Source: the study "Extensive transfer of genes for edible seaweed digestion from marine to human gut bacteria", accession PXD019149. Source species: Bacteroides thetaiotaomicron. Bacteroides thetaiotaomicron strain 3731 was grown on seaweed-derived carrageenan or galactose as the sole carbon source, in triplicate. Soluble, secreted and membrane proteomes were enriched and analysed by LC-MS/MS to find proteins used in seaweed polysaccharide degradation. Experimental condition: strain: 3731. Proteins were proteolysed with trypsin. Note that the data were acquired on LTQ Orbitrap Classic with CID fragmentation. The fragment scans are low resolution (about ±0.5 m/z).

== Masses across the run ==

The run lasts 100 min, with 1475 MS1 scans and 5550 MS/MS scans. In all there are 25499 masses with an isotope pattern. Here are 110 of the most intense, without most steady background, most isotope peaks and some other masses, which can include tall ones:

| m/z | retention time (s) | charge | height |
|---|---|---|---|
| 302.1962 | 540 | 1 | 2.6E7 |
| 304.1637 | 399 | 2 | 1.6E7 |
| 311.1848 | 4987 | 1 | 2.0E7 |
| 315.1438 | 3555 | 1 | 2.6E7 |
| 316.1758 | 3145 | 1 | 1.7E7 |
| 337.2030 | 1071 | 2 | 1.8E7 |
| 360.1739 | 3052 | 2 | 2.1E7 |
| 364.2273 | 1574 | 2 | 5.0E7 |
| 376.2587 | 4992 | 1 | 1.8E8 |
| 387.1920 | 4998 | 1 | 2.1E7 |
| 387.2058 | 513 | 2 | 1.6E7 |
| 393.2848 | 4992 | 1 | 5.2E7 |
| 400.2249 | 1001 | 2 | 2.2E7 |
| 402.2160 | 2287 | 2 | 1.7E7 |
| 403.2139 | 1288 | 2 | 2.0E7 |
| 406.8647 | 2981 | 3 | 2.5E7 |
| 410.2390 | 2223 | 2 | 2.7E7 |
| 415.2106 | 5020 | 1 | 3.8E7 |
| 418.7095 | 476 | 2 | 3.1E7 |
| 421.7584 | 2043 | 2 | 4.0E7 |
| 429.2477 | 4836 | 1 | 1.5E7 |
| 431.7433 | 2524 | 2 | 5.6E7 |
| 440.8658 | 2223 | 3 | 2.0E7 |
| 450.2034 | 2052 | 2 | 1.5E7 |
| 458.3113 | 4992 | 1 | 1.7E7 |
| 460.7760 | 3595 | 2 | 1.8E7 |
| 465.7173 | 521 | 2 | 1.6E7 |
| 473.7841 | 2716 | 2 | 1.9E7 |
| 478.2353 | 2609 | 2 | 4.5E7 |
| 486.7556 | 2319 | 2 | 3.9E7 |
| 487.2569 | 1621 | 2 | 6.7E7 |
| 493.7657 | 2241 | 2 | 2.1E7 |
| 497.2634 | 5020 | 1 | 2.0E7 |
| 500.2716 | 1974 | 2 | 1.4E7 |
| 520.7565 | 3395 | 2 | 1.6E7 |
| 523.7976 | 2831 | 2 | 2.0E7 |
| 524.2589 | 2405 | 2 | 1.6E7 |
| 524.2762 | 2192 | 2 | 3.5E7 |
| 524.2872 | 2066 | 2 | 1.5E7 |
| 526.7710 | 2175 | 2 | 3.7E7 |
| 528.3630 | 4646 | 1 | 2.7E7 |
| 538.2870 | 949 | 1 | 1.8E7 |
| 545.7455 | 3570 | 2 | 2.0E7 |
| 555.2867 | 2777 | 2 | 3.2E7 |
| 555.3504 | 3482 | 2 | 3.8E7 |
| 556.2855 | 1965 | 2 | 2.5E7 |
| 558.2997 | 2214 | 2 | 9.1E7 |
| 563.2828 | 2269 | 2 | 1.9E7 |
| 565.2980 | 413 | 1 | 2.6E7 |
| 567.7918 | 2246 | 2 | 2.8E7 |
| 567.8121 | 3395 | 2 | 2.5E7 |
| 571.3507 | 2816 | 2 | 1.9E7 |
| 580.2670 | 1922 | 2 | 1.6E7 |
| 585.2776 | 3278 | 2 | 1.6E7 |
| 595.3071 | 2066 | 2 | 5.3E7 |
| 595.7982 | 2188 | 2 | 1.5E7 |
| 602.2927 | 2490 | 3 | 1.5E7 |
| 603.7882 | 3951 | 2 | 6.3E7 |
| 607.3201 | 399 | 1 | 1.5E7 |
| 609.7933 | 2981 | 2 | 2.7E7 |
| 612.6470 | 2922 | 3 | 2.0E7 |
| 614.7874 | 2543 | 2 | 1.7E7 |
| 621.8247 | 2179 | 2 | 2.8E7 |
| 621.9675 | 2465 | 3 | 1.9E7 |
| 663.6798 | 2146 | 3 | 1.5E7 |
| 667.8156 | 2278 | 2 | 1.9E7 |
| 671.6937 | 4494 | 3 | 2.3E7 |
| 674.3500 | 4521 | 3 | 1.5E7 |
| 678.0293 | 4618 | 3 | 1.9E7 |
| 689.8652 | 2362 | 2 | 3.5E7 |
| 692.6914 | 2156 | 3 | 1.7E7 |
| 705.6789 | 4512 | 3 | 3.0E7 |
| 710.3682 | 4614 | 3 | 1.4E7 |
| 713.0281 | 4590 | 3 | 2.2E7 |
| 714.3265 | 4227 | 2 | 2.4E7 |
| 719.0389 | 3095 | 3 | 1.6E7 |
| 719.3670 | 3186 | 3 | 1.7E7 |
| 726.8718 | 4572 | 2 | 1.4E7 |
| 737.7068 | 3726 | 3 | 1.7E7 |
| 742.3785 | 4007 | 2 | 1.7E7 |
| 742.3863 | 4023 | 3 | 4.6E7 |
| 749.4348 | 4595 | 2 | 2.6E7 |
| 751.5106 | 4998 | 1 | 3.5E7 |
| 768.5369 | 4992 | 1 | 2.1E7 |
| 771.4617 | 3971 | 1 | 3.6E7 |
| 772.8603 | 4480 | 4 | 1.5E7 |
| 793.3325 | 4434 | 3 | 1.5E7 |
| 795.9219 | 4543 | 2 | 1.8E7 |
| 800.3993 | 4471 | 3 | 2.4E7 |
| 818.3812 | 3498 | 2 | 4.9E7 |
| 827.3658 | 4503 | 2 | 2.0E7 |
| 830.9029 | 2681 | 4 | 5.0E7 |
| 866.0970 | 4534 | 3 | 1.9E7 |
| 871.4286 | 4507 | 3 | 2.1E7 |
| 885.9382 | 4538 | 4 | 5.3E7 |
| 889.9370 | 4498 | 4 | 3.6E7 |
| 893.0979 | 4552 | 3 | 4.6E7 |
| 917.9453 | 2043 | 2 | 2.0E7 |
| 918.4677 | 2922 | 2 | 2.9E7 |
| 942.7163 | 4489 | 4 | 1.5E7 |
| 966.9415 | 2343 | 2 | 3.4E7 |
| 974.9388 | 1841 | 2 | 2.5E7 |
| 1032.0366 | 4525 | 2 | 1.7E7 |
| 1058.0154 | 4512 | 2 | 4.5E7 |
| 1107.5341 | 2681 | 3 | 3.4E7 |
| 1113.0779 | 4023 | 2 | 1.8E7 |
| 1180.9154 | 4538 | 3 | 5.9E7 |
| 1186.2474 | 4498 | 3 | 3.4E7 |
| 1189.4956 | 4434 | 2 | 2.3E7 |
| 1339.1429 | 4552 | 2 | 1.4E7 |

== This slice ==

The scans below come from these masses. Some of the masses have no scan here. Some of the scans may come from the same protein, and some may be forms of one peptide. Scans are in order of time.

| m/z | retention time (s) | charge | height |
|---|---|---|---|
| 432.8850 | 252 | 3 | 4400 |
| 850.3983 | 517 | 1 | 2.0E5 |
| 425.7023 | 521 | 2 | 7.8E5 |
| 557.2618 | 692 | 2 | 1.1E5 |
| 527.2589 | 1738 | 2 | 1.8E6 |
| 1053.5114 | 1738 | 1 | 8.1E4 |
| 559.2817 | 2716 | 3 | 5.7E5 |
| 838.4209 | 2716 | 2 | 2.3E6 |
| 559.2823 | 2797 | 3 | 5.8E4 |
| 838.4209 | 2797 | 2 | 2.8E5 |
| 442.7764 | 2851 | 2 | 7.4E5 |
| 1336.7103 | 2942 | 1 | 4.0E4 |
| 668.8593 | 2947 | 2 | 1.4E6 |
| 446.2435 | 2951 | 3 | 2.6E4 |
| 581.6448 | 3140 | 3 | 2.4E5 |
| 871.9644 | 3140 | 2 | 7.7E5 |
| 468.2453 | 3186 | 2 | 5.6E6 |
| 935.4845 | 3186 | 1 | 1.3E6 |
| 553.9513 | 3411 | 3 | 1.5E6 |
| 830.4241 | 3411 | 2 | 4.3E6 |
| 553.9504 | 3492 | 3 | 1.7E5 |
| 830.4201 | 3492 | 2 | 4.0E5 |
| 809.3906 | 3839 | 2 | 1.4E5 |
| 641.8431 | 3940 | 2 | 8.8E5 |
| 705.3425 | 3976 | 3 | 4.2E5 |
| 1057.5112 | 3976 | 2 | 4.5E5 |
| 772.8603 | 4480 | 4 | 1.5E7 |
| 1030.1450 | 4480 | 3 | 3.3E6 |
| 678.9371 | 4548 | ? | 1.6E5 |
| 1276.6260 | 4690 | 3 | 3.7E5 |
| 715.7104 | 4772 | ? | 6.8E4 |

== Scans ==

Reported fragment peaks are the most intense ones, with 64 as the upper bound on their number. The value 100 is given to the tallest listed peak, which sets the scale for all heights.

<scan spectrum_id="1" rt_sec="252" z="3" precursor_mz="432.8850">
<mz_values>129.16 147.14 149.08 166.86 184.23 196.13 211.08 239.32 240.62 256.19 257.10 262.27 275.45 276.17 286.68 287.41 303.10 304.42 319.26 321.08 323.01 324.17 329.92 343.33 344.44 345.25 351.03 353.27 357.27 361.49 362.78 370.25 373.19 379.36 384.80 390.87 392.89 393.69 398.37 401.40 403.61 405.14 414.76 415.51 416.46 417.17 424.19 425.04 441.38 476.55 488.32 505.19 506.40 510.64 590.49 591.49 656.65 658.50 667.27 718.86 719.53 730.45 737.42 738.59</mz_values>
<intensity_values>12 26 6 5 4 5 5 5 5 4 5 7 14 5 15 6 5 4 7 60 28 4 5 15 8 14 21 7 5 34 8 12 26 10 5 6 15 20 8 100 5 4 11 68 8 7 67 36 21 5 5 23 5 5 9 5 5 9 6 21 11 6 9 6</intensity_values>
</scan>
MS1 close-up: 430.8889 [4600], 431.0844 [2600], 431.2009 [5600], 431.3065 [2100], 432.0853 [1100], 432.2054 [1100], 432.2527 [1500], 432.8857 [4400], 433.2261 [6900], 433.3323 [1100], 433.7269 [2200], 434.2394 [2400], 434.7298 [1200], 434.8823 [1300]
Sequences that fit: not identified

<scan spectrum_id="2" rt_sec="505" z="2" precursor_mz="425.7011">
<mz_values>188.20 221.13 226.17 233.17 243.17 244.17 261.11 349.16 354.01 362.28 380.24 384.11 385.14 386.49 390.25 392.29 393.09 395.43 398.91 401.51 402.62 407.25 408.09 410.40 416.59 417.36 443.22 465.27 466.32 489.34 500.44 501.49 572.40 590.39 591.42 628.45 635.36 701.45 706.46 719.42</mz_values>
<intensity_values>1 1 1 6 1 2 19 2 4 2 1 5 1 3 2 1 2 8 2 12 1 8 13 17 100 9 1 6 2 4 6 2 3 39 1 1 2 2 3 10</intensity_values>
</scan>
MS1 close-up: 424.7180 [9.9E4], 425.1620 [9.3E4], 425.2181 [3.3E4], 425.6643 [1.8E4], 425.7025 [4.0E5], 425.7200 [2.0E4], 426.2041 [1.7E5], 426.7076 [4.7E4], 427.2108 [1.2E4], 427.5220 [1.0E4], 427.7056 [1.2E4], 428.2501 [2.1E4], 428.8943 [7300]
Sequences that fit:
  METVENK 99%
From: Peptidyl-prolyl cis-trans isomerase (KHY35_14045, A0A6A2JHP0)
Annotated peaks: y3 = 390.25; y4 = 489.34; y5 = 590.39; y6 = 719.42; b2 = 261.11; b3 = 362.28; a2 = 233.17; precursor-H2O 2+ = 416.59; y5 isotope = 591.42

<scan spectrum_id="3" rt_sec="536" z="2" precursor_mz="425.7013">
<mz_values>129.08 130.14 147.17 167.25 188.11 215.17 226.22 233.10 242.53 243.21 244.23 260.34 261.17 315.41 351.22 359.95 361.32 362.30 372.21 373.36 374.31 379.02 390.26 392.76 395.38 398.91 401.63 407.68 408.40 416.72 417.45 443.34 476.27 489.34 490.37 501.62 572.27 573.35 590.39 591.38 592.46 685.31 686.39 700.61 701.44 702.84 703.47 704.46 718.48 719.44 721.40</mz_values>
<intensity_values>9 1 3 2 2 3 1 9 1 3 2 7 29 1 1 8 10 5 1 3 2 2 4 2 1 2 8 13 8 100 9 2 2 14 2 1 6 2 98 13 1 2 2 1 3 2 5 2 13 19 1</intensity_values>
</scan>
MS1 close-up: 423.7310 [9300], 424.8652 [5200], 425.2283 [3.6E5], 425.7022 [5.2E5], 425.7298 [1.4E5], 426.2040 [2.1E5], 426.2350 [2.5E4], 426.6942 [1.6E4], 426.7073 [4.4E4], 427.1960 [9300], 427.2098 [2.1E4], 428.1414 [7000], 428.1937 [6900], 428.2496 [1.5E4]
Same precursor as scan 2. The peaks in common include scan 2's y3, y4, y5 and y6.
Sequences that fit:
  METVENK 99%
From: Peptidyl-prolyl cis-trans isomerase (KHY35_14045, A0A6A2JHP0)
Annotated peaks: y1 = 147.17; y3 = 390.26; y4 = 489.34; y5 = 590.39; y6 = 719.44; y1-H2O = 129.08; y6-H2O = 701.44; a2 = 233.10; b2 or y2 = 261.17; precursor-H2O 2+ = 416.72; y4 isotope = 490.37; y5 isotope = 591.38

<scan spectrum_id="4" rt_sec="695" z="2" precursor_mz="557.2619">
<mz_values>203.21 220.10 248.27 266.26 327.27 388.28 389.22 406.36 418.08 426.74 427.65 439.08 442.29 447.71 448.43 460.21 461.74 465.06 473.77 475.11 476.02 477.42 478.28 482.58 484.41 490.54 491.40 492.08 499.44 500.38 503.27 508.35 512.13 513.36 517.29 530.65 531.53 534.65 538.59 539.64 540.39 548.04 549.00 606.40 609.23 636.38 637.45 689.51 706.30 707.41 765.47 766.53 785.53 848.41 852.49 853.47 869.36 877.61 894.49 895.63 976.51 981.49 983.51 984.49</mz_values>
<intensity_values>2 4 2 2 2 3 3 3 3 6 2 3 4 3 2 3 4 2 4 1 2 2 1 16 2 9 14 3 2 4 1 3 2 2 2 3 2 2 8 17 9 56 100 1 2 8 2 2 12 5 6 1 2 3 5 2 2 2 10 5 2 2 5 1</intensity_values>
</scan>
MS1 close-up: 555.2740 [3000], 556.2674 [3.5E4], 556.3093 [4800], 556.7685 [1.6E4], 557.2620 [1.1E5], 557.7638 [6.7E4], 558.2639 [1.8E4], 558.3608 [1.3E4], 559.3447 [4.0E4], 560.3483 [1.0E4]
Sequences that fit:
  HKELQEESN 99%
From: Na(+)-translocating NADH-quinone reductase subunit D (nqrD, A0A0P0FF06)
Annotated peaks: y2 = 220.10; y7 = 848.41; y8 = 976.51; b4 = 508.35; b5 = 636.38; b6 = 765.47; b7 = 894.49; b8 = 981.49; y4-H2O = 460.21; b4-NH3 or b8 2+ = 491.40; precursor-H2O 2+ = 548.04; b5 isotope = 637.45; b6 isotope = 766.53; b7 isotope = 895.63

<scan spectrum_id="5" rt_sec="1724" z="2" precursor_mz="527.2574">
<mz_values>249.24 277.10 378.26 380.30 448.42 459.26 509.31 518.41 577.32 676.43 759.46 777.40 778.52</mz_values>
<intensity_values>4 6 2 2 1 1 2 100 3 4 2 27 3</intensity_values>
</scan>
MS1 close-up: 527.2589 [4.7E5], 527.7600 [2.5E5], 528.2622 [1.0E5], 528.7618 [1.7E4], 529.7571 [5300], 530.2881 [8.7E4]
Sequences that fit:
  LYTVEDGEK 99%
From: Peptidyl-prolyl cis-trans isomerase (KHY35_14045, A0A6A2JHP0)
Annotated peaks: y5 = 577.32; y6 = 676.43; y7 = 777.40; b2 = 277.10; b3 = 378.26; y7-H2O = 759.46; a2 = 249.24; precursor-H2O 2+ = 518.41

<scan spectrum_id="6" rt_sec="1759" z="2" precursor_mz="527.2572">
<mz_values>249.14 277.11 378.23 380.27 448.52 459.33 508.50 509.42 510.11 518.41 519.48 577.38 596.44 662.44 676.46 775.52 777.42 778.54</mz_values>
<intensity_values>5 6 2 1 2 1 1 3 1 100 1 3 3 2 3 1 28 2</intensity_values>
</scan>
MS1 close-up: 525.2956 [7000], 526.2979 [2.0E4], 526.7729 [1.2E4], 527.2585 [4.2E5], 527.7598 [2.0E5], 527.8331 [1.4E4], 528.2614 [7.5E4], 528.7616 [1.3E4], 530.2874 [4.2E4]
The same precursor as scan 5. The peaks in common include that scan's b2, y5, y6 and y7.
Sequences that fit:
  LYTVEDGEK 99%
From: Peptidyl-prolyl cis-trans isomerase (KHY35_14045, A0A6A2JHP0)
Annotated peaks: y4 = 448.52; y5 = 577.38; y6 = 676.46; y7 = 777.42; b2 = 277.11; a2 = 249.14; precursor-H2O 2+ = 518.41

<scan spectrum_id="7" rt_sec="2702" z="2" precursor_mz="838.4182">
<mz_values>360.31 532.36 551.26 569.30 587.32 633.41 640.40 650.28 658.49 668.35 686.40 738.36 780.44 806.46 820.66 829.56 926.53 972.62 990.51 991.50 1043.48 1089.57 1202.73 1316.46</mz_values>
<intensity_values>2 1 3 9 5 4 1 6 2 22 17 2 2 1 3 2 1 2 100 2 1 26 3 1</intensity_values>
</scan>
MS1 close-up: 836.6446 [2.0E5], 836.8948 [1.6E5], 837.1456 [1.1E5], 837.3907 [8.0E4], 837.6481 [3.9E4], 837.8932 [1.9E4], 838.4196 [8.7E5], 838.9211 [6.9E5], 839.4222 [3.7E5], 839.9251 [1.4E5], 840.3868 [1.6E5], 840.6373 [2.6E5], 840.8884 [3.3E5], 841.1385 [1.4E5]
Sequences that fit:
  VTEGSIVPLM(+15.99)TGDGQR 99%
From: Peptidyl-prolyl cis-trans isomerase (KHY35_14045, A0A6A2JHP0)
Annotated peaks: y3 = 360.31; y5 = 532.36; y6 = 633.41; y7 = 780.44; y9 = 990.51; y10 = 1089.57; y11 = 1202.73; b6 = 587.32; b7 = 686.40; y9-H2O = 972.62; b6-H2O = 569.30; b7-H2O = 668.35; y9 isotope = 991.50

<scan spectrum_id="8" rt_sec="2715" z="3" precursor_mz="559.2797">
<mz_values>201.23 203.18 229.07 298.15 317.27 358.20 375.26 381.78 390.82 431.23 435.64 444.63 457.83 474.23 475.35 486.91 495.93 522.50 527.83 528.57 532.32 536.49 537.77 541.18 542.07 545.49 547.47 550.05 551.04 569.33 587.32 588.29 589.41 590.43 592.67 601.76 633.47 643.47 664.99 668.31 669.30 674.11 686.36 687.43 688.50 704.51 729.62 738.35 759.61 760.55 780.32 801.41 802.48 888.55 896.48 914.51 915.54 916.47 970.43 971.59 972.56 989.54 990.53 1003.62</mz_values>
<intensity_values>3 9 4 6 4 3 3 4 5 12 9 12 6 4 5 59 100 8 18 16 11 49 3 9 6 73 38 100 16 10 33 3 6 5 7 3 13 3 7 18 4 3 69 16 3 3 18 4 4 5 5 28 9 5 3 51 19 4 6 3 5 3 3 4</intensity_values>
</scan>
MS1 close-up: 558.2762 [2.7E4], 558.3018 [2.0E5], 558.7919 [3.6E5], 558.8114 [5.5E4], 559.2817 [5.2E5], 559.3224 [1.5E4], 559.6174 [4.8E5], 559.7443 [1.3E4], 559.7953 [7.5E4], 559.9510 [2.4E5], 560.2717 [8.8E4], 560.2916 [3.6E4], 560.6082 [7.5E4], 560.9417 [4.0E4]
Same neutral mass as scan 7, in a different charge state and at about the same time. Recurring here: scan 7's b6, b7, y5, y6, y7 and y9.
Sequences that fit:
  VTEGSIVPLM(+15.99)TGDGQR 99%
From: Peptidyl-prolyl cis-trans isomerase (KHY35_14045, A0A6A2JHP0)
Annotated peaks: y4 = 475.35; y5 = 532.32; y6 = 633.47; y7 = 780.32; y9 = 990.53; y9 2+ = 495.93; y10 2+ = 545.49; y13 2+ = 674.11; y14 2+ = 738.35; b2 = 201.23; b5 = 474.23; b6 = 587.32; b7 = 686.36; b9 = 896.48; b10 2+ = 522.50; y9-H2O 2+ = 486.91; y10-H2O 2+ = 536.49; y14-H2O 2+ = 729.62; b6-H2O = 569.33; b7-H2O = 668.31; b6 isotope = 588.29; b7-H2O isotope = 669.30

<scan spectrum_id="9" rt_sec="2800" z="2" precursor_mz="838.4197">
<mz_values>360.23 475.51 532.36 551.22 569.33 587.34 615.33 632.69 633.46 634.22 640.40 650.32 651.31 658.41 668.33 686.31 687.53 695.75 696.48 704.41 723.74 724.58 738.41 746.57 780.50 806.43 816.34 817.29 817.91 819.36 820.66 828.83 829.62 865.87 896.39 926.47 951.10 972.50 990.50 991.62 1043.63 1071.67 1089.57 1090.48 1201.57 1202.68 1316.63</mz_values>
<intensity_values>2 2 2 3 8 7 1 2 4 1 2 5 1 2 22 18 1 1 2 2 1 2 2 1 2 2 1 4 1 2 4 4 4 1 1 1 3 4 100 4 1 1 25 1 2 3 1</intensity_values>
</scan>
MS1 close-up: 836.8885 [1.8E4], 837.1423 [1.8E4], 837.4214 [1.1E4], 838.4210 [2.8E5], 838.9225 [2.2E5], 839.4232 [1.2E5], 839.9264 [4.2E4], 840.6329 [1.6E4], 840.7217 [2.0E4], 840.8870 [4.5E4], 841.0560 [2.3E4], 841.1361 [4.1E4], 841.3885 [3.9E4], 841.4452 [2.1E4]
The same precursor as scan 7, but 2 min later. The peaks in common include that scan's b6, b7, y3, y6, y9, y10 and y11.
Sequences that fit:
  VTEGSIVPLM(+15.99)TGDGQR 99%
From: Peptidyl-prolyl cis-trans isomerase (KHY35_14045, A0A6A2JHP0)
Annotated peaks: y3 = 360.23; y6 = 633.46; y9 = 990.50; y10 = 1089.57; y11 = 1202.68; b6 = 587.34; b7 = 686.31; b10 = 1043.63; b13 = 1316.63; y9-H2O = 972.50; b6-H2O = 569.33; b7-H2O = 668.33; y9 isotope = 991.62; y10 isotope = 1090.48

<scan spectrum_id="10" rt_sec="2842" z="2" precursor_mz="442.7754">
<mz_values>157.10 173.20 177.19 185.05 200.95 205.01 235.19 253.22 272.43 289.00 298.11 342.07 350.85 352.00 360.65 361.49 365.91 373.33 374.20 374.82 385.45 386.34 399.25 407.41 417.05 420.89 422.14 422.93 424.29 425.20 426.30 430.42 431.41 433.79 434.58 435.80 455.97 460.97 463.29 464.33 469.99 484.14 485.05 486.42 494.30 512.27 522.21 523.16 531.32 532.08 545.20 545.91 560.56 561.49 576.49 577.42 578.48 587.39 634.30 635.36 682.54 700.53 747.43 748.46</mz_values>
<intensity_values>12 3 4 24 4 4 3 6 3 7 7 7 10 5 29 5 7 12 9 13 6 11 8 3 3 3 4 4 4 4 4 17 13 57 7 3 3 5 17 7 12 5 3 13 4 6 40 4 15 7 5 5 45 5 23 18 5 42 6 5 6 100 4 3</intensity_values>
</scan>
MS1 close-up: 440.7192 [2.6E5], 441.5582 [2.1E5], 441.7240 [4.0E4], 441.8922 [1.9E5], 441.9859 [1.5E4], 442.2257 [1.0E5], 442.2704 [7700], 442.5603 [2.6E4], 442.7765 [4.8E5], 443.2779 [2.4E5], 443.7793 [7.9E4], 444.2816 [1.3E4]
Sequences that fit:
  ALLTLPEK 50%
  AILTLPEK 50%
I/L variants: identical fragment masses.
From: RNA polymerase ECF-type sigma factor (rpoE_1, A0A174N2B5)
Annotated peaks for the first candidate: y3 = 373.33; y4 = 486.42; y5 = 587.39; y6 = 700.53; y6 2+ = 350.85; b2 = 185.05; b4 = 399.25; b5 = 512.27; y6-H2O = 682.54; b5-H2O = 494.30; a2 = 157.10; precursor-H2O 2+ = 433.79

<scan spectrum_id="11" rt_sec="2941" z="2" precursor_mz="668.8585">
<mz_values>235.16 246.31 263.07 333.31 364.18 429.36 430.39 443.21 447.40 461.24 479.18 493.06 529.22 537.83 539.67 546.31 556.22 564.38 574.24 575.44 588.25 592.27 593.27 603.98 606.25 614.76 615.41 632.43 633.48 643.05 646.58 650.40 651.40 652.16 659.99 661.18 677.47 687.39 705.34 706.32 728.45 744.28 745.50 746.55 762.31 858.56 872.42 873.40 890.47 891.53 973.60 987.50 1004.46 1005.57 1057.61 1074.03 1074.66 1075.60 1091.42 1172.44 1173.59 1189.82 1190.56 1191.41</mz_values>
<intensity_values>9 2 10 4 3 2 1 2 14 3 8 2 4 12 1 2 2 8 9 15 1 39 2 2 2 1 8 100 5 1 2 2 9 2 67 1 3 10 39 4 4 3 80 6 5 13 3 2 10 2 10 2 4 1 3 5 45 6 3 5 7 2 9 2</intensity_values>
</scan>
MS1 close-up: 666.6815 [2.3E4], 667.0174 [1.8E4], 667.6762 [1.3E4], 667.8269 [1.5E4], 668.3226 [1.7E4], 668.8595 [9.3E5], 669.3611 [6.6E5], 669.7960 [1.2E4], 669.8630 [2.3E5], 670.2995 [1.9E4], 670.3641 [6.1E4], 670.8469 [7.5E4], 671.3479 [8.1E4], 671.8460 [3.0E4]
Sequences that fit:
  YVTDIIGQNSVK 99%
From: Nucleosidase (GAN75_02695, A0A7J5K6C3)
Annotated peaks: y3 = 333.31; y4 = 447.40; y5 = 575.44; y6 = 632.43; y7 = 745.50; y8 = 858.56; y9 = 973.60; y10 = 1074.66; y10 2+ = 537.83; b2 = 263.07; b3 = 364.18; b4 = 479.18; b5 = 592.27; b6 = 705.34; b7 = 762.31; b8 = 890.47; b9 = 1004.46; b10 = 1091.42; b11 = 1190.56; y6-NH3 = 615.41; y7-NH3 = 728.45; y10-NH3 = 1057.61; b4-H2O = 461.24; b5-H2O = 574.24; b6-H2O = 687.39; b7-H2O = 744.28; b8-H2O = 872.42; a2 = 235.16; a5 = 564.38; a6 = 677.47; precursor-H2O 2+ = 659.99; b5 isotope = 593.27; y6 isotope = 633.48; b6 isotope = 706.32; y7 isotope = 746.55; b8 isotope = 891.53; b9 isotope = 1005.57; y10 isotope = 1075.60; b11 isotope = 1191.41

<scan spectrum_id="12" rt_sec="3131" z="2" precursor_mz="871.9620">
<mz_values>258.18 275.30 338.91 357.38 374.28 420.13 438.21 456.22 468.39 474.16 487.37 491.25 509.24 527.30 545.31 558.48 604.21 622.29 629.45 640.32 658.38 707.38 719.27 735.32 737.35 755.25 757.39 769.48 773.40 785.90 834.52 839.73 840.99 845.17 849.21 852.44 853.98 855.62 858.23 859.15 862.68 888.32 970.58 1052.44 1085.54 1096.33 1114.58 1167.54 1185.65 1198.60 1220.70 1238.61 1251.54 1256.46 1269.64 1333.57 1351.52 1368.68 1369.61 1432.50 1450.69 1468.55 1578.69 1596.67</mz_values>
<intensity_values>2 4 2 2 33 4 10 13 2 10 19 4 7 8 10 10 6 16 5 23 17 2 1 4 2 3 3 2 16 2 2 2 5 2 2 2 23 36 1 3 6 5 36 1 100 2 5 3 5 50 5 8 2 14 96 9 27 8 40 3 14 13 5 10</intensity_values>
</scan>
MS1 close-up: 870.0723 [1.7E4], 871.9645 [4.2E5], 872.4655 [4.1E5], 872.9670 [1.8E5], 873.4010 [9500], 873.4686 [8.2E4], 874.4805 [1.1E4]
Sequences that fit:
  ATTTVAIDDPEAAIVQK 99%
From: RNA polymerase ECF-type sigma factor (rpoE_1, A0A174N2B5)
Annotated peaks: y2 = 275.30; y3 = 374.28; y4 = 487.37; y5 = 558.48; y6 = 629.45; y8 = 855.62; y9 = 970.58; y10 = 1085.54; y11 = 1198.60; y12 = 1269.64; y13 = 1368.68; y14 2+ = 735.32; b5 = 474.16; b6 = 545.31; b7 = 658.38; b8 = 773.40; b9 = 888.32; b11 = 1114.58; b12 = 1185.65; b13 = 1256.46; b14 = 1369.61; b15 = 1468.55; b16 = 1596.67; y2-NH3 = 258.18; b5-H2O = 456.22; b6-H2O = 527.30; b7-H2O = 640.32; b8-H2O = 755.25; b12-H2O = 1167.54; b13-H2O = 1238.61; b15-H2O = 1450.69; b16-H2O = 1578.69; b14-H2O or y13-NH3 = 1351.52

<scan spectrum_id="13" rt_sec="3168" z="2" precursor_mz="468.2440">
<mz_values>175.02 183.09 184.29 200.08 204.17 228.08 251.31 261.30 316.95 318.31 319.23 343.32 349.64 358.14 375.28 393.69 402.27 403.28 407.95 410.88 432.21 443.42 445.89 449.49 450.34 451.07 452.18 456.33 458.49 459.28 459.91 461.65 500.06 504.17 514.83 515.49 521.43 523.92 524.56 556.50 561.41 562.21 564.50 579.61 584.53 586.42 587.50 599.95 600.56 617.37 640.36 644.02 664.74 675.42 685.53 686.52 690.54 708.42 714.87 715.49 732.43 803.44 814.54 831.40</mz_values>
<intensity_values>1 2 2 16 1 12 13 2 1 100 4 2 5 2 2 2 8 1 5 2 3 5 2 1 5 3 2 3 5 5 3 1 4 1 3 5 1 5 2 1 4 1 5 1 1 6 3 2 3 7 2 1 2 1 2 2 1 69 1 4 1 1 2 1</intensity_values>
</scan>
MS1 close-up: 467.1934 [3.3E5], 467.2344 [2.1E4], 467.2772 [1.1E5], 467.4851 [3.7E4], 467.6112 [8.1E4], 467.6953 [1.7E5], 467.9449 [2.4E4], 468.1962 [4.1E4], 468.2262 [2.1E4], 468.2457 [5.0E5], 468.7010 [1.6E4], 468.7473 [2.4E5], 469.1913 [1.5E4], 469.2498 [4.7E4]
Sequences that fit:
  NIFEIDGK 99%
From: Peptidyl-prolyl cis-trans isomerase (KHY35_14045, A0A6A2JHP0)
Annotated peaks: y3 = 319.23; y4 = 432.21; y5 = 561.41; y6 = 708.42; b2 = 228.08; b3 = 375.28; b5 = 617.37; y7-H2O 2+ = 402.27; a2 = 200.08; precursor-H2O 2+ = 459.28; y5 isotope = 562.21

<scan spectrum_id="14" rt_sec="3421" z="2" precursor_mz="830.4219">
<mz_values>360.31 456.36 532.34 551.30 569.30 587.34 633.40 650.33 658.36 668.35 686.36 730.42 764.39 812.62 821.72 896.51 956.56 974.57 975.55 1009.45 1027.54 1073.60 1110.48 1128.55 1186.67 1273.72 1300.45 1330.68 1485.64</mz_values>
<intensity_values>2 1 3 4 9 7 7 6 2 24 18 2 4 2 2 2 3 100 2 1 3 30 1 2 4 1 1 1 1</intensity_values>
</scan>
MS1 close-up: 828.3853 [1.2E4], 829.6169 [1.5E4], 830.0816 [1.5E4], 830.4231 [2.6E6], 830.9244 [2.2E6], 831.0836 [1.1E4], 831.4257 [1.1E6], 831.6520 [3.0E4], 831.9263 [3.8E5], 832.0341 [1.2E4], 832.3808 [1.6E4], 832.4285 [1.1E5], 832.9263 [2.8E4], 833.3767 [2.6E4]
Against scan 8, this peptide measures about 15.99 Da lighter. Recurring here: scan 8's b6, b7, b9, y5 and y6. Moved by the same mass, divided by the ion's charge: that scan's y7 to 764.39, y9 to 974.57, y14 2+ to 730.42.
Sequences that fit:
  VTEGSIVPLMTGDGQR 99%
From: Peptidyl-prolyl cis-trans isomerase (KHY35_14045, A0A6A2JHP0)
Annotated peaks: y3 = 360.31; y5 = 532.34; y6 = 633.40; y7 = 764.39; y9 = 974.57; y10 = 1073.60; y11 = 1186.67; y14 2+ = 730.42; b6 = 587.34; b7 = 686.36; b9 = 896.51; b10 = 1027.54; b11 = 1128.55; y9-H2O = 956.56; b6-H2O = 569.30; b7-H2O = 668.35; y9 isotope = 975.55

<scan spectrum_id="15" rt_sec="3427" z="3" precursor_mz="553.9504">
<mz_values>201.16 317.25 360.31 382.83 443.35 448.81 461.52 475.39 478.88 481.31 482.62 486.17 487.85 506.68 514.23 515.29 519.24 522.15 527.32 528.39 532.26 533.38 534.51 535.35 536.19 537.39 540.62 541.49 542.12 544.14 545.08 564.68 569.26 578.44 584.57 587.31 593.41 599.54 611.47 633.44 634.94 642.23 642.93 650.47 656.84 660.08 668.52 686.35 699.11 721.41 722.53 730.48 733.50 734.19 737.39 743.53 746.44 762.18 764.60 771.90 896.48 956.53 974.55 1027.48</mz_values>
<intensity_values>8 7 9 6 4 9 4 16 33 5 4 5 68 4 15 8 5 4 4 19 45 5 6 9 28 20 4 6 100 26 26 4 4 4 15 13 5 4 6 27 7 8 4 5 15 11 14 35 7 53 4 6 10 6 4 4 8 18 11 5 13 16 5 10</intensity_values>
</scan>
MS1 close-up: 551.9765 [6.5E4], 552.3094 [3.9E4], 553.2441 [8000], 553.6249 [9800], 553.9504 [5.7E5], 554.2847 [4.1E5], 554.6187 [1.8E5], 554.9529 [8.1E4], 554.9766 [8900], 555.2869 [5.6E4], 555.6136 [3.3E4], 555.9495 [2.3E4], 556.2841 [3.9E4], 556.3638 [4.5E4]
Same neutral mass as scan 14, in a different charge state and at about the same time. Recurring here: that scan's b7, b9, b10, y3, y5, y6, y9 and y14 2+.
Sequences that fit:
  VTEGSIVPLMTGDGQR 99%
From: Peptidyl-prolyl cis-trans isomerase (KHY35_14045, A0A6A2JHP0)
Annotated peaks: y3 = 360.31; y4 = 475.39; y5 = 532.26; y6 = 633.44; y6 2+ = 317.25; y9 = 974.55; y9 2+ = 487.85; y14 2+ = 730.48; b2 = 201.16; b6 = 587.31; b7 = 686.35; b9 = 896.48; b9 2+ = 448.81; b10 = 1027.48; b12 2+ = 593.41; b15 2+ = 743.53; y7-H2O = 746.44; y9-H2O 2+ = 478.88; y10-H2O 2+ = 528.39; y13-H2O 2+ = 656.84; y14-H2O 2+ = 721.41; b6-H2O = 569.26; b12-H2O 2+ = 584.57; b10 2+ or y5-H2O = 514.23; y5 isotope = 533.38

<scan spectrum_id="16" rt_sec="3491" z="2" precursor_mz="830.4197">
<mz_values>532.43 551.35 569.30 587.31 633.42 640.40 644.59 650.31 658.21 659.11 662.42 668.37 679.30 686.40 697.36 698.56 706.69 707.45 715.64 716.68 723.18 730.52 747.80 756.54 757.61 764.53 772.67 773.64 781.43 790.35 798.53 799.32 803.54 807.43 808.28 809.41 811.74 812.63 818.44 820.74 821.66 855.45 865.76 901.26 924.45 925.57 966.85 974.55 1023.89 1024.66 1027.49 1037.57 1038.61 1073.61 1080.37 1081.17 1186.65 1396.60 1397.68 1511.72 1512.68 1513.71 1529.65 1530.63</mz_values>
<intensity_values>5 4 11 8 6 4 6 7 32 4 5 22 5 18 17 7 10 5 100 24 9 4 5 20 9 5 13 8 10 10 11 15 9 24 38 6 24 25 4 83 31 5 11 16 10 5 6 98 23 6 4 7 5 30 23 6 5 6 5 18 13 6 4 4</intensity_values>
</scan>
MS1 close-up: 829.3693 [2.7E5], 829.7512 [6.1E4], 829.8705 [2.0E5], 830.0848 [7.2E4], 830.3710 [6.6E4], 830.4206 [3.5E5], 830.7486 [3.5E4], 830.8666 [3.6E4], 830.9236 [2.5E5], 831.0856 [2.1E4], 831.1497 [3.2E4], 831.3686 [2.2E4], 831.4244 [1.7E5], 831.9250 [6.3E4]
The same precursor as scan 14. Recurring here: scan 14's b10, y5, y6, y7, y9, y10, y11 and y14 2+.
Sequences that fit:
  VTEGSIVPLMTGDGQR 90%
From: Peptidyl-prolyl cis-trans isomerase (KHY35_14045, A0A6A2JHP0)
Annotated peaks: y5 = 532.43; y6 = 633.42; y7 = 764.53; y9 = 974.55; y10 = 1073.61; y11 = 1186.65; y14 2+ = 730.52; b6 = 587.31; b7 = 686.40; b10 = 1027.49; b6-H2O = 569.30; b7-H2O = 668.37

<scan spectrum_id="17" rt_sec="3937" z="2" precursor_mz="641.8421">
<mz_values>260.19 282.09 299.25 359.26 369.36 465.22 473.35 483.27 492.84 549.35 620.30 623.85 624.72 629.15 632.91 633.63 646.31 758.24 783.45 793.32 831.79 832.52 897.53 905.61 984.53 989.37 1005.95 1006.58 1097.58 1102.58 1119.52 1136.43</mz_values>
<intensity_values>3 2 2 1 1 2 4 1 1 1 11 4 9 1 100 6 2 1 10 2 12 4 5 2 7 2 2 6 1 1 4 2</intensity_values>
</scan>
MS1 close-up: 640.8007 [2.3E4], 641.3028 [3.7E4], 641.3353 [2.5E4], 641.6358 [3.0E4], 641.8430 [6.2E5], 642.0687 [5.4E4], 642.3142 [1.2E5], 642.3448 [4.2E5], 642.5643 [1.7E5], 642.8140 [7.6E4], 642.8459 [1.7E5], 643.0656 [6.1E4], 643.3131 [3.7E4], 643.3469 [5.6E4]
Sequences that fit:
  QGLSNYFNVLK 99%
From: Nucleosidase (GAN75_02695, A0A7J5K6C3)
Annotated peaks: y2 = 260.19; y3 = 359.26; y4 = 473.35; y5 = 620.30; y6 = 783.45; y7 = 897.53; y8 = 984.53; b3 = 299.25; b5-NH3 = 483.27; b6-NH3 = 646.31; b7-NH3 = 793.32; b9-NH3 = 1006.58; b10-NH3 = 1119.52; precursor-H2O 2+ = 632.91

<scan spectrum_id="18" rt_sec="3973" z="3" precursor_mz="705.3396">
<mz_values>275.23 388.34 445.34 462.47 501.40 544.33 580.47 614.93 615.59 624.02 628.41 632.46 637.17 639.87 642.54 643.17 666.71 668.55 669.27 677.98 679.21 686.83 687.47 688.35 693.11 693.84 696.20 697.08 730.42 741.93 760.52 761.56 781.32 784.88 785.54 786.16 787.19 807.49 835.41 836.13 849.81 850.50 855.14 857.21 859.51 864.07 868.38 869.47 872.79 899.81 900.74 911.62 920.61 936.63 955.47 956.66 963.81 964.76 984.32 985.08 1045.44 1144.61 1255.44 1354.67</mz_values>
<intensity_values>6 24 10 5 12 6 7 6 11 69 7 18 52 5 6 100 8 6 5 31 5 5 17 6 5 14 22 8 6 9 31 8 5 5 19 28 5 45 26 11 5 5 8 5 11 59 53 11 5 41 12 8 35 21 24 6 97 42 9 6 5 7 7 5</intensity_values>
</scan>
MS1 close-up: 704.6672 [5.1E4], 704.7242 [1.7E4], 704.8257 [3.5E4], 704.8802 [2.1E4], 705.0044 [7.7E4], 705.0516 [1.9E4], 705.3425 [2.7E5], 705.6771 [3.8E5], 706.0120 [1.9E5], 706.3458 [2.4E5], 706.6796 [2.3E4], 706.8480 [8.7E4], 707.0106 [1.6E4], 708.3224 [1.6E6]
Sequences that fit:
  LESDPYYSGDQVQMLLQK 99%
From: RNA polymerase ECF-type sigma factor (rpoE_1, A0A174N2B5)
Annotated peaks: y2 = 275.23; y3 = 388.34; y4 = 501.40; y5 = 632.46; y6 = 760.52; y7 = 859.51; y10 2+ = 580.47; y11 2+ = 624.02; y14 2+ = 835.41; y16 2+ = 936.63; b4 = 445.34; b7 = 868.38; b8 = 955.47; b11 = 1255.44; b11 2+ = 628.41; b12 = 1354.67; b12 2+ = 677.98; b13 2+ = 741.93; b14 2+ = 807.49; b15 2+ = 864.07; b16 2+ = 920.61; b17 2+ = 984.32; y11-H2O 2+ = 614.93; b7-H2O = 850.50; b16-H2O 2+ = 911.62; y6 isotope = 761.56; b7 isotope = 869.47; b8 isotope = 956.66

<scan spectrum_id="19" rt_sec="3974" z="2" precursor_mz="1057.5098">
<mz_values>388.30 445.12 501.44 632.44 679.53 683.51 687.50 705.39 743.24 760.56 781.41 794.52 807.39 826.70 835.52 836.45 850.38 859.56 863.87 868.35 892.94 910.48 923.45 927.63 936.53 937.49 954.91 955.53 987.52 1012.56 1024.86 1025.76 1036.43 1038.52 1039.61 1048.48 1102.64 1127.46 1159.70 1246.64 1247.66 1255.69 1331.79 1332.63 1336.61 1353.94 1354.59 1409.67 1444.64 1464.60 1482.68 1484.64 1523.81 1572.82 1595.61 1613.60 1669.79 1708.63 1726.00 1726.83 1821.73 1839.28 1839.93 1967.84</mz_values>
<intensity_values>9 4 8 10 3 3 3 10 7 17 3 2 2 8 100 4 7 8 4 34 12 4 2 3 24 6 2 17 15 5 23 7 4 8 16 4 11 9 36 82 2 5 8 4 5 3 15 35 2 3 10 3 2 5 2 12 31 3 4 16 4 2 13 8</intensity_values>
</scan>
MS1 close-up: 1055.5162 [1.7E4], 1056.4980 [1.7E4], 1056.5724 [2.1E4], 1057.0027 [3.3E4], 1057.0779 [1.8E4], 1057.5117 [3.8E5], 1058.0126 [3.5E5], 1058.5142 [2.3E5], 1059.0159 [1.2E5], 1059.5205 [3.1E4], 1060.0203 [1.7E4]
Same neutral mass as scan 18, in a different charge state and at about the same time. Recurring here: scan 18's b12, y3, y4, y5, y6, y7, y14 2+ and y16 2+.
Sequences that fit:
  LESDPYYSGDQVQMLLQK 99%
From: RNA polymerase ECF-type sigma factor (rpoE_1, A0A174N2B5)
Annotated peaks: y3 = 388.30; y4 = 501.44; y5 = 632.44; y6 = 760.56; y7 = 859.56; y8 = 987.52; y9 = 1102.64; y10 = 1159.70; y11 = 1246.64; y12 = 1409.67; y13 = 1572.82; y14 = 1669.79; y14 2+ = 835.52; y15 2+ = 892.94; y16 2+ = 936.53; b4 = 445.12; b6 = 705.39; b7 = 868.35; b8 = 955.53; b9 = 1012.56; b10 = 1127.46; b11 = 1255.69; b12 = 1354.59; b13 = 1482.68; b14 = 1613.60; b15 = 1726.83; b16 = 1839.93; b17 = 1967.84; y14-H2O 2+ = 826.70; b7-H2O = 850.38; b12-H2O = 1336.61; b13-H2O = 1464.60; b14-H2O = 1595.61; b16-H2O = 1821.73; precursor-H2O 2+ = 1048.48; y11 isotope = 1247.66

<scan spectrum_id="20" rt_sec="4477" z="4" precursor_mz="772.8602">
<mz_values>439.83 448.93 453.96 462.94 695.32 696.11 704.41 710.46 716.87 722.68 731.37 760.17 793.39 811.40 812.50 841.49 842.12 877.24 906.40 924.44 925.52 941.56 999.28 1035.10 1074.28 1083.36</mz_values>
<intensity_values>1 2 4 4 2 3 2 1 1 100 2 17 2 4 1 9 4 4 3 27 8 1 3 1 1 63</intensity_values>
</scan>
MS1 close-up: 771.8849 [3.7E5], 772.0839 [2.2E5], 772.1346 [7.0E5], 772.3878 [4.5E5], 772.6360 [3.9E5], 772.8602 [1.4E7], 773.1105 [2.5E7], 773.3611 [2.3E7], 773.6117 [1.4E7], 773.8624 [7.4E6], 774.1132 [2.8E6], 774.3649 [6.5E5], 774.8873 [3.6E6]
Sequences that fit:
  GDKFDFTIPADEAYGAYDEQHVFDLPK 90%
From: Peptidyl-prolyl cis-trans isomerase (KHY35_14045, A0A6A2JHP0)
Annotated peaks: y12 2+ = 731.37; y15 2+ = 877.24; y17 2+ = 999.28; y19 2+ = 1083.36; y19 3+ = 722.68; b7 = 811.40; b8 = 924.44; b8 2+ = 462.94; b13 2+ = 704.41; b7-H2O = 793.39; b8-H2O = 906.40; b13-H2O 2+ = 695.32; y13 2+ or y20 3+ = 760.17; b7 isotope = 812.50; b8 isotope = 925.52

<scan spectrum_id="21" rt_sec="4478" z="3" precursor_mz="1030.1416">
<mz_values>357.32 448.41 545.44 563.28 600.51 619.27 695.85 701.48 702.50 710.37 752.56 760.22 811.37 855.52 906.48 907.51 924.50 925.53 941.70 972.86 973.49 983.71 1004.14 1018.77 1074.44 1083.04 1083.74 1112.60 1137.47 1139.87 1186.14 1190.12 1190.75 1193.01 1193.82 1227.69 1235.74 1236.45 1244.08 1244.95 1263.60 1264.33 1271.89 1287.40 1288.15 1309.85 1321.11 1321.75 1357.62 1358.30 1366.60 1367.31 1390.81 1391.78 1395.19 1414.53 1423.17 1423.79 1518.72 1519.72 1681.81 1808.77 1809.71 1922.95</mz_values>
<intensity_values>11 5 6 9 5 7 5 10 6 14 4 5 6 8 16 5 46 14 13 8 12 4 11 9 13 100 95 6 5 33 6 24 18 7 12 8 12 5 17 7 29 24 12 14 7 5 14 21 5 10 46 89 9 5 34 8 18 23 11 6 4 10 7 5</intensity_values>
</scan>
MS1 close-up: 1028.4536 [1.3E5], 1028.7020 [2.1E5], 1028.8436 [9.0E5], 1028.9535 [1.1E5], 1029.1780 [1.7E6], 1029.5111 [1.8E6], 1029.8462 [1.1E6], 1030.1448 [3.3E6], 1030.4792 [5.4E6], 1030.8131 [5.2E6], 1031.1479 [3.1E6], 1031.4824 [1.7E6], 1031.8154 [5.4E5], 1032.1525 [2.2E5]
Same neutral mass as scan 20, at another charge and at about the same time. Shared peaks include scan 20's b7, b8 and y19 2+.
Sequences that fit:
  GDKFDFTIPADEAYGAYDEQHVFDLPK 99%
From: Peptidyl-prolyl cis-trans isomerase (KHY35_14045, A0A6A2JHP0)
Annotated peaks: y3 = 357.32; y5 = 619.27; y7 = 855.52; y8 = 983.71; y9 = 1112.60; y10 = 1227.69; y11 = 1390.81; y13 = 1518.72; y14 = 1681.81; y16 2+ = 941.70; y19 2+ = 1083.04; y20 2+ = 1139.87; y21 2+ = 1190.12; y22 2+ = 1263.60; y23 2+ = 1321.11; y25 3+ = 972.86; b4 = 448.41; b5 = 563.28; b6 = 710.37; b7 = 811.37; b8 = 924.50; b21 2+ = 1186.14; b22 2+ = 1235.74; b24 2+ = 1366.60; b25 2+ = 1423.17; y6-NH3 = 701.48; b8-H2O = 906.48; b24-H2O 2+ = 1357.62; y6-NH3 isotope = 702.50; b8 isotope = 925.53; y11 isotope = 1391.78; y13 isotope = 1519.72

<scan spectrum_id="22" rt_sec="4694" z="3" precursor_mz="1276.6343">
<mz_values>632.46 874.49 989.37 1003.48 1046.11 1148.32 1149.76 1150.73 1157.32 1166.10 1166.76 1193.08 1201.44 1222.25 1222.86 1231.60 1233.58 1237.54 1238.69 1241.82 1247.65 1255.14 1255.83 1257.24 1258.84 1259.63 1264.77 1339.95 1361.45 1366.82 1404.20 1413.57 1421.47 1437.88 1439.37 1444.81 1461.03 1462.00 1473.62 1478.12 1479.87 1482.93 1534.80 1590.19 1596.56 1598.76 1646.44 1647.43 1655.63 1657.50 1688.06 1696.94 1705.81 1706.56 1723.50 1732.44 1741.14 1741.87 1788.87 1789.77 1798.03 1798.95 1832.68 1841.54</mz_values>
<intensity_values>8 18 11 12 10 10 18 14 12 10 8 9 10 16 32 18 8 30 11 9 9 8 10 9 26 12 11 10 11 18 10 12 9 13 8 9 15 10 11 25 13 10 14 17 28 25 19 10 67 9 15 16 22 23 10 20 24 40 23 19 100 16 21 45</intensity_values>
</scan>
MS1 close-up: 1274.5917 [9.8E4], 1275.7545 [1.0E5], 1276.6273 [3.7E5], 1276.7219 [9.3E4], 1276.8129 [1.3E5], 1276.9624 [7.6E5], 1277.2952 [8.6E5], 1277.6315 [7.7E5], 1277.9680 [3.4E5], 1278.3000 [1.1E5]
Sequences that fit:
  ELFEETNAEHPFQFISGLGTTLESFENQITALSK 90%
From: Peptidyl-prolyl cis-trans isomerase (KHY35_14045, A0A6A2JHP0)
Annotated peaks: y6 = 632.46; y8 = 874.49; y9 = 1003.48; y11 = 1237.54; y12 = 1366.82; y13 = 1479.87; y22 2+ = 1193.08; b22 2+ = 1231.60; b24 2+ = 1339.95; b25 2+ = 1413.57; b26 2+ = 1478.12; b27 2+ = 1534.80; b28 2+ = 1598.76; b30 2+ = 1705.81; b31 2+ = 1741.14; b32 2+ = 1798.03; b33 2+ = 1841.54; b21-H2O 2+ = 1166.10; b22-H2O 2+ = 1222.86; b25-H2O 2+ = 1404.20; b30-H2O 2+ = 1696.94; b31-H2O 2+ = 1732.44; b32-H2O 2+ = 1788.87; b29-H2O 2+ or y30-H2O 2+ = 1646.44; y30 2+ or b29 2+ = 1655.63; b15 or b33-H2O 2+ = 1832.68; y11 isotope = 1238.69

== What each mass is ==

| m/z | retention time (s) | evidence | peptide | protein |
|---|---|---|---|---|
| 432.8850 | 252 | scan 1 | unassigned | - |
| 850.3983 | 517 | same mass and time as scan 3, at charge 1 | METVENK | Peptidyl-prolyl cis-trans isomerase (A0A6A2JHP0) |
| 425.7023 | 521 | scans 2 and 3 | METVENK | Peptidyl-prolyl cis-trans isomerase (A0A6A2JHP0) |
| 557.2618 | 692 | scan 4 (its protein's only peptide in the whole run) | HKELQEESN | nqrD (rests on one peptide) |
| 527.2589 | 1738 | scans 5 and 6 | LYTVEDGEK | Peptidyl-prolyl cis-trans isomerase (A0A6A2JHP0) |
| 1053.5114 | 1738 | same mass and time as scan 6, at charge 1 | LYTVEDGEK | Peptidyl-prolyl cis-trans isomerase (A0A6A2JHP0) |
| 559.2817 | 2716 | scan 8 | VTEGSIVPLM(+15.99)TGDGQR | Peptidyl-prolyl cis-trans isomerase (A0A6A2JHP0) |
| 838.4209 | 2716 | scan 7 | VTEGSIVPLM(+15.99)TGDGQR | Peptidyl-prolyl cis-trans isomerase (A0A6A2JHP0) |
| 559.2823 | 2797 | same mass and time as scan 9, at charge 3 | VTEGSIVPLM(+15.99)TGDGQR | Peptidyl-prolyl cis-trans isomerase (A0A6A2JHP0) |
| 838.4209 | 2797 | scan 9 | VTEGSIVPLM(+15.99)TGDGQR | Peptidyl-prolyl cis-trans isomerase (A0A6A2JHP0) |
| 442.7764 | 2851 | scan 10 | ALLTLPEK (I or L uncertain) | RNA polymerase ECF-type sigma factor (A0A174N2B5) |
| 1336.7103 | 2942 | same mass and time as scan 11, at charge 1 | YVTDIIGQNSVK | Nucleosidase (A0A7J5K6C3) |
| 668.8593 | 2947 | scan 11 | YVTDIIGQNSVK | Nucleosidase (A0A7J5K6C3) |
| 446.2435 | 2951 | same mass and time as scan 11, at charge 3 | YVTDIIGQNSVK | Nucleosidase (A0A7J5K6C3) |
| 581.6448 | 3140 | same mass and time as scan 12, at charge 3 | ATTTVAIDDPEAAIVQK | RNA polymerase ECF-type sigma factor (A0A174N2B5) |
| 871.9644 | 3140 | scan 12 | ATTTVAIDDPEAAIVQK | RNA polymerase ECF-type sigma factor (A0A174N2B5) |
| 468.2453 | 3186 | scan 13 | NIFEIDGK | Peptidyl-prolyl cis-trans isomerase (A0A6A2JHP0) |
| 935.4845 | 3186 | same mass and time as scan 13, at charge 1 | NIFEIDGK | Peptidyl-prolyl cis-trans isomerase (A0A6A2JHP0) |
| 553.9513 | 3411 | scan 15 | VTEGSIVPLMTGDGQR | Peptidyl-prolyl cis-trans isomerase (A0A6A2JHP0) |
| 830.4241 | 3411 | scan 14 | VTEGSIVPLMTGDGQR | Peptidyl-prolyl cis-trans isomerase (A0A6A2JHP0) |
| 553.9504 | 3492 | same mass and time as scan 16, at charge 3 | VTEGSIVPLMTGDGQR | Peptidyl-prolyl cis-trans isomerase (A0A6A2JHP0) |
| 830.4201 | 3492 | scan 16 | VTEGSIVPLMTGDGQR | Peptidyl-prolyl cis-trans isomerase (A0A6A2JHP0) |
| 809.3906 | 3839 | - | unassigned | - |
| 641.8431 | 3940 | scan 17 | QGLSNYFNVLK | Nucleosidase (A0A7J5K6C3) |
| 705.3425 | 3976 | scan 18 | LESDPYYSGDQVQMLLQK | RNA polymerase ECF-type sigma factor (A0A174N2B5) |
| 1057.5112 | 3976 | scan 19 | LESDPYYSGDQVQMLLQK | RNA polymerase ECF-type sigma factor (A0A174N2B5) |
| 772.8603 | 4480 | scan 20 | GDKFDFTIPADEAYGAYDEQHVFDLPK | Peptidyl-prolyl cis-trans isomerase (A0A6A2JHP0) |
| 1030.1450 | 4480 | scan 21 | GDKFDFTIPADEAYGAYDEQHVFDLPK | Peptidyl-prolyl cis-trans isomerase (A0A6A2JHP0) |
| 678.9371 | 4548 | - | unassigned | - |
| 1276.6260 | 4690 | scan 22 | ELFEETNAEHPFQFISGLGTTLESFENQITALSK | Peptidyl-prolyl cis-trans isomerase (A0A6A2JHP0) |
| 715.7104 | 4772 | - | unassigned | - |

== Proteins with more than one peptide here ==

- Scans 2, 3, 5, 6, 7, 8, 9, 13, 14, 15, 16, 20, 21 and 22: 6 peptides of Peptidyl-prolyl cis-trans isomerase (KHY35_14045, A0A6A2JHP0). These scans cover residues 1-7, 15-92 and 98-113 of its 191 residues.
- Scans 10, 12, 18 and 19: 3 peptides of RNA polymerase ECF-type sigma factor (rpoE_1, A0A174N2B5). These scans cover residues 93-135 of its 183 residues.
- Scans 11 and 17: 2 peptides of Nucleosidase (GAN75_02695, A0A7J5K6C3). These scans cover residues 153-164 and 175-185 of its 188 residues.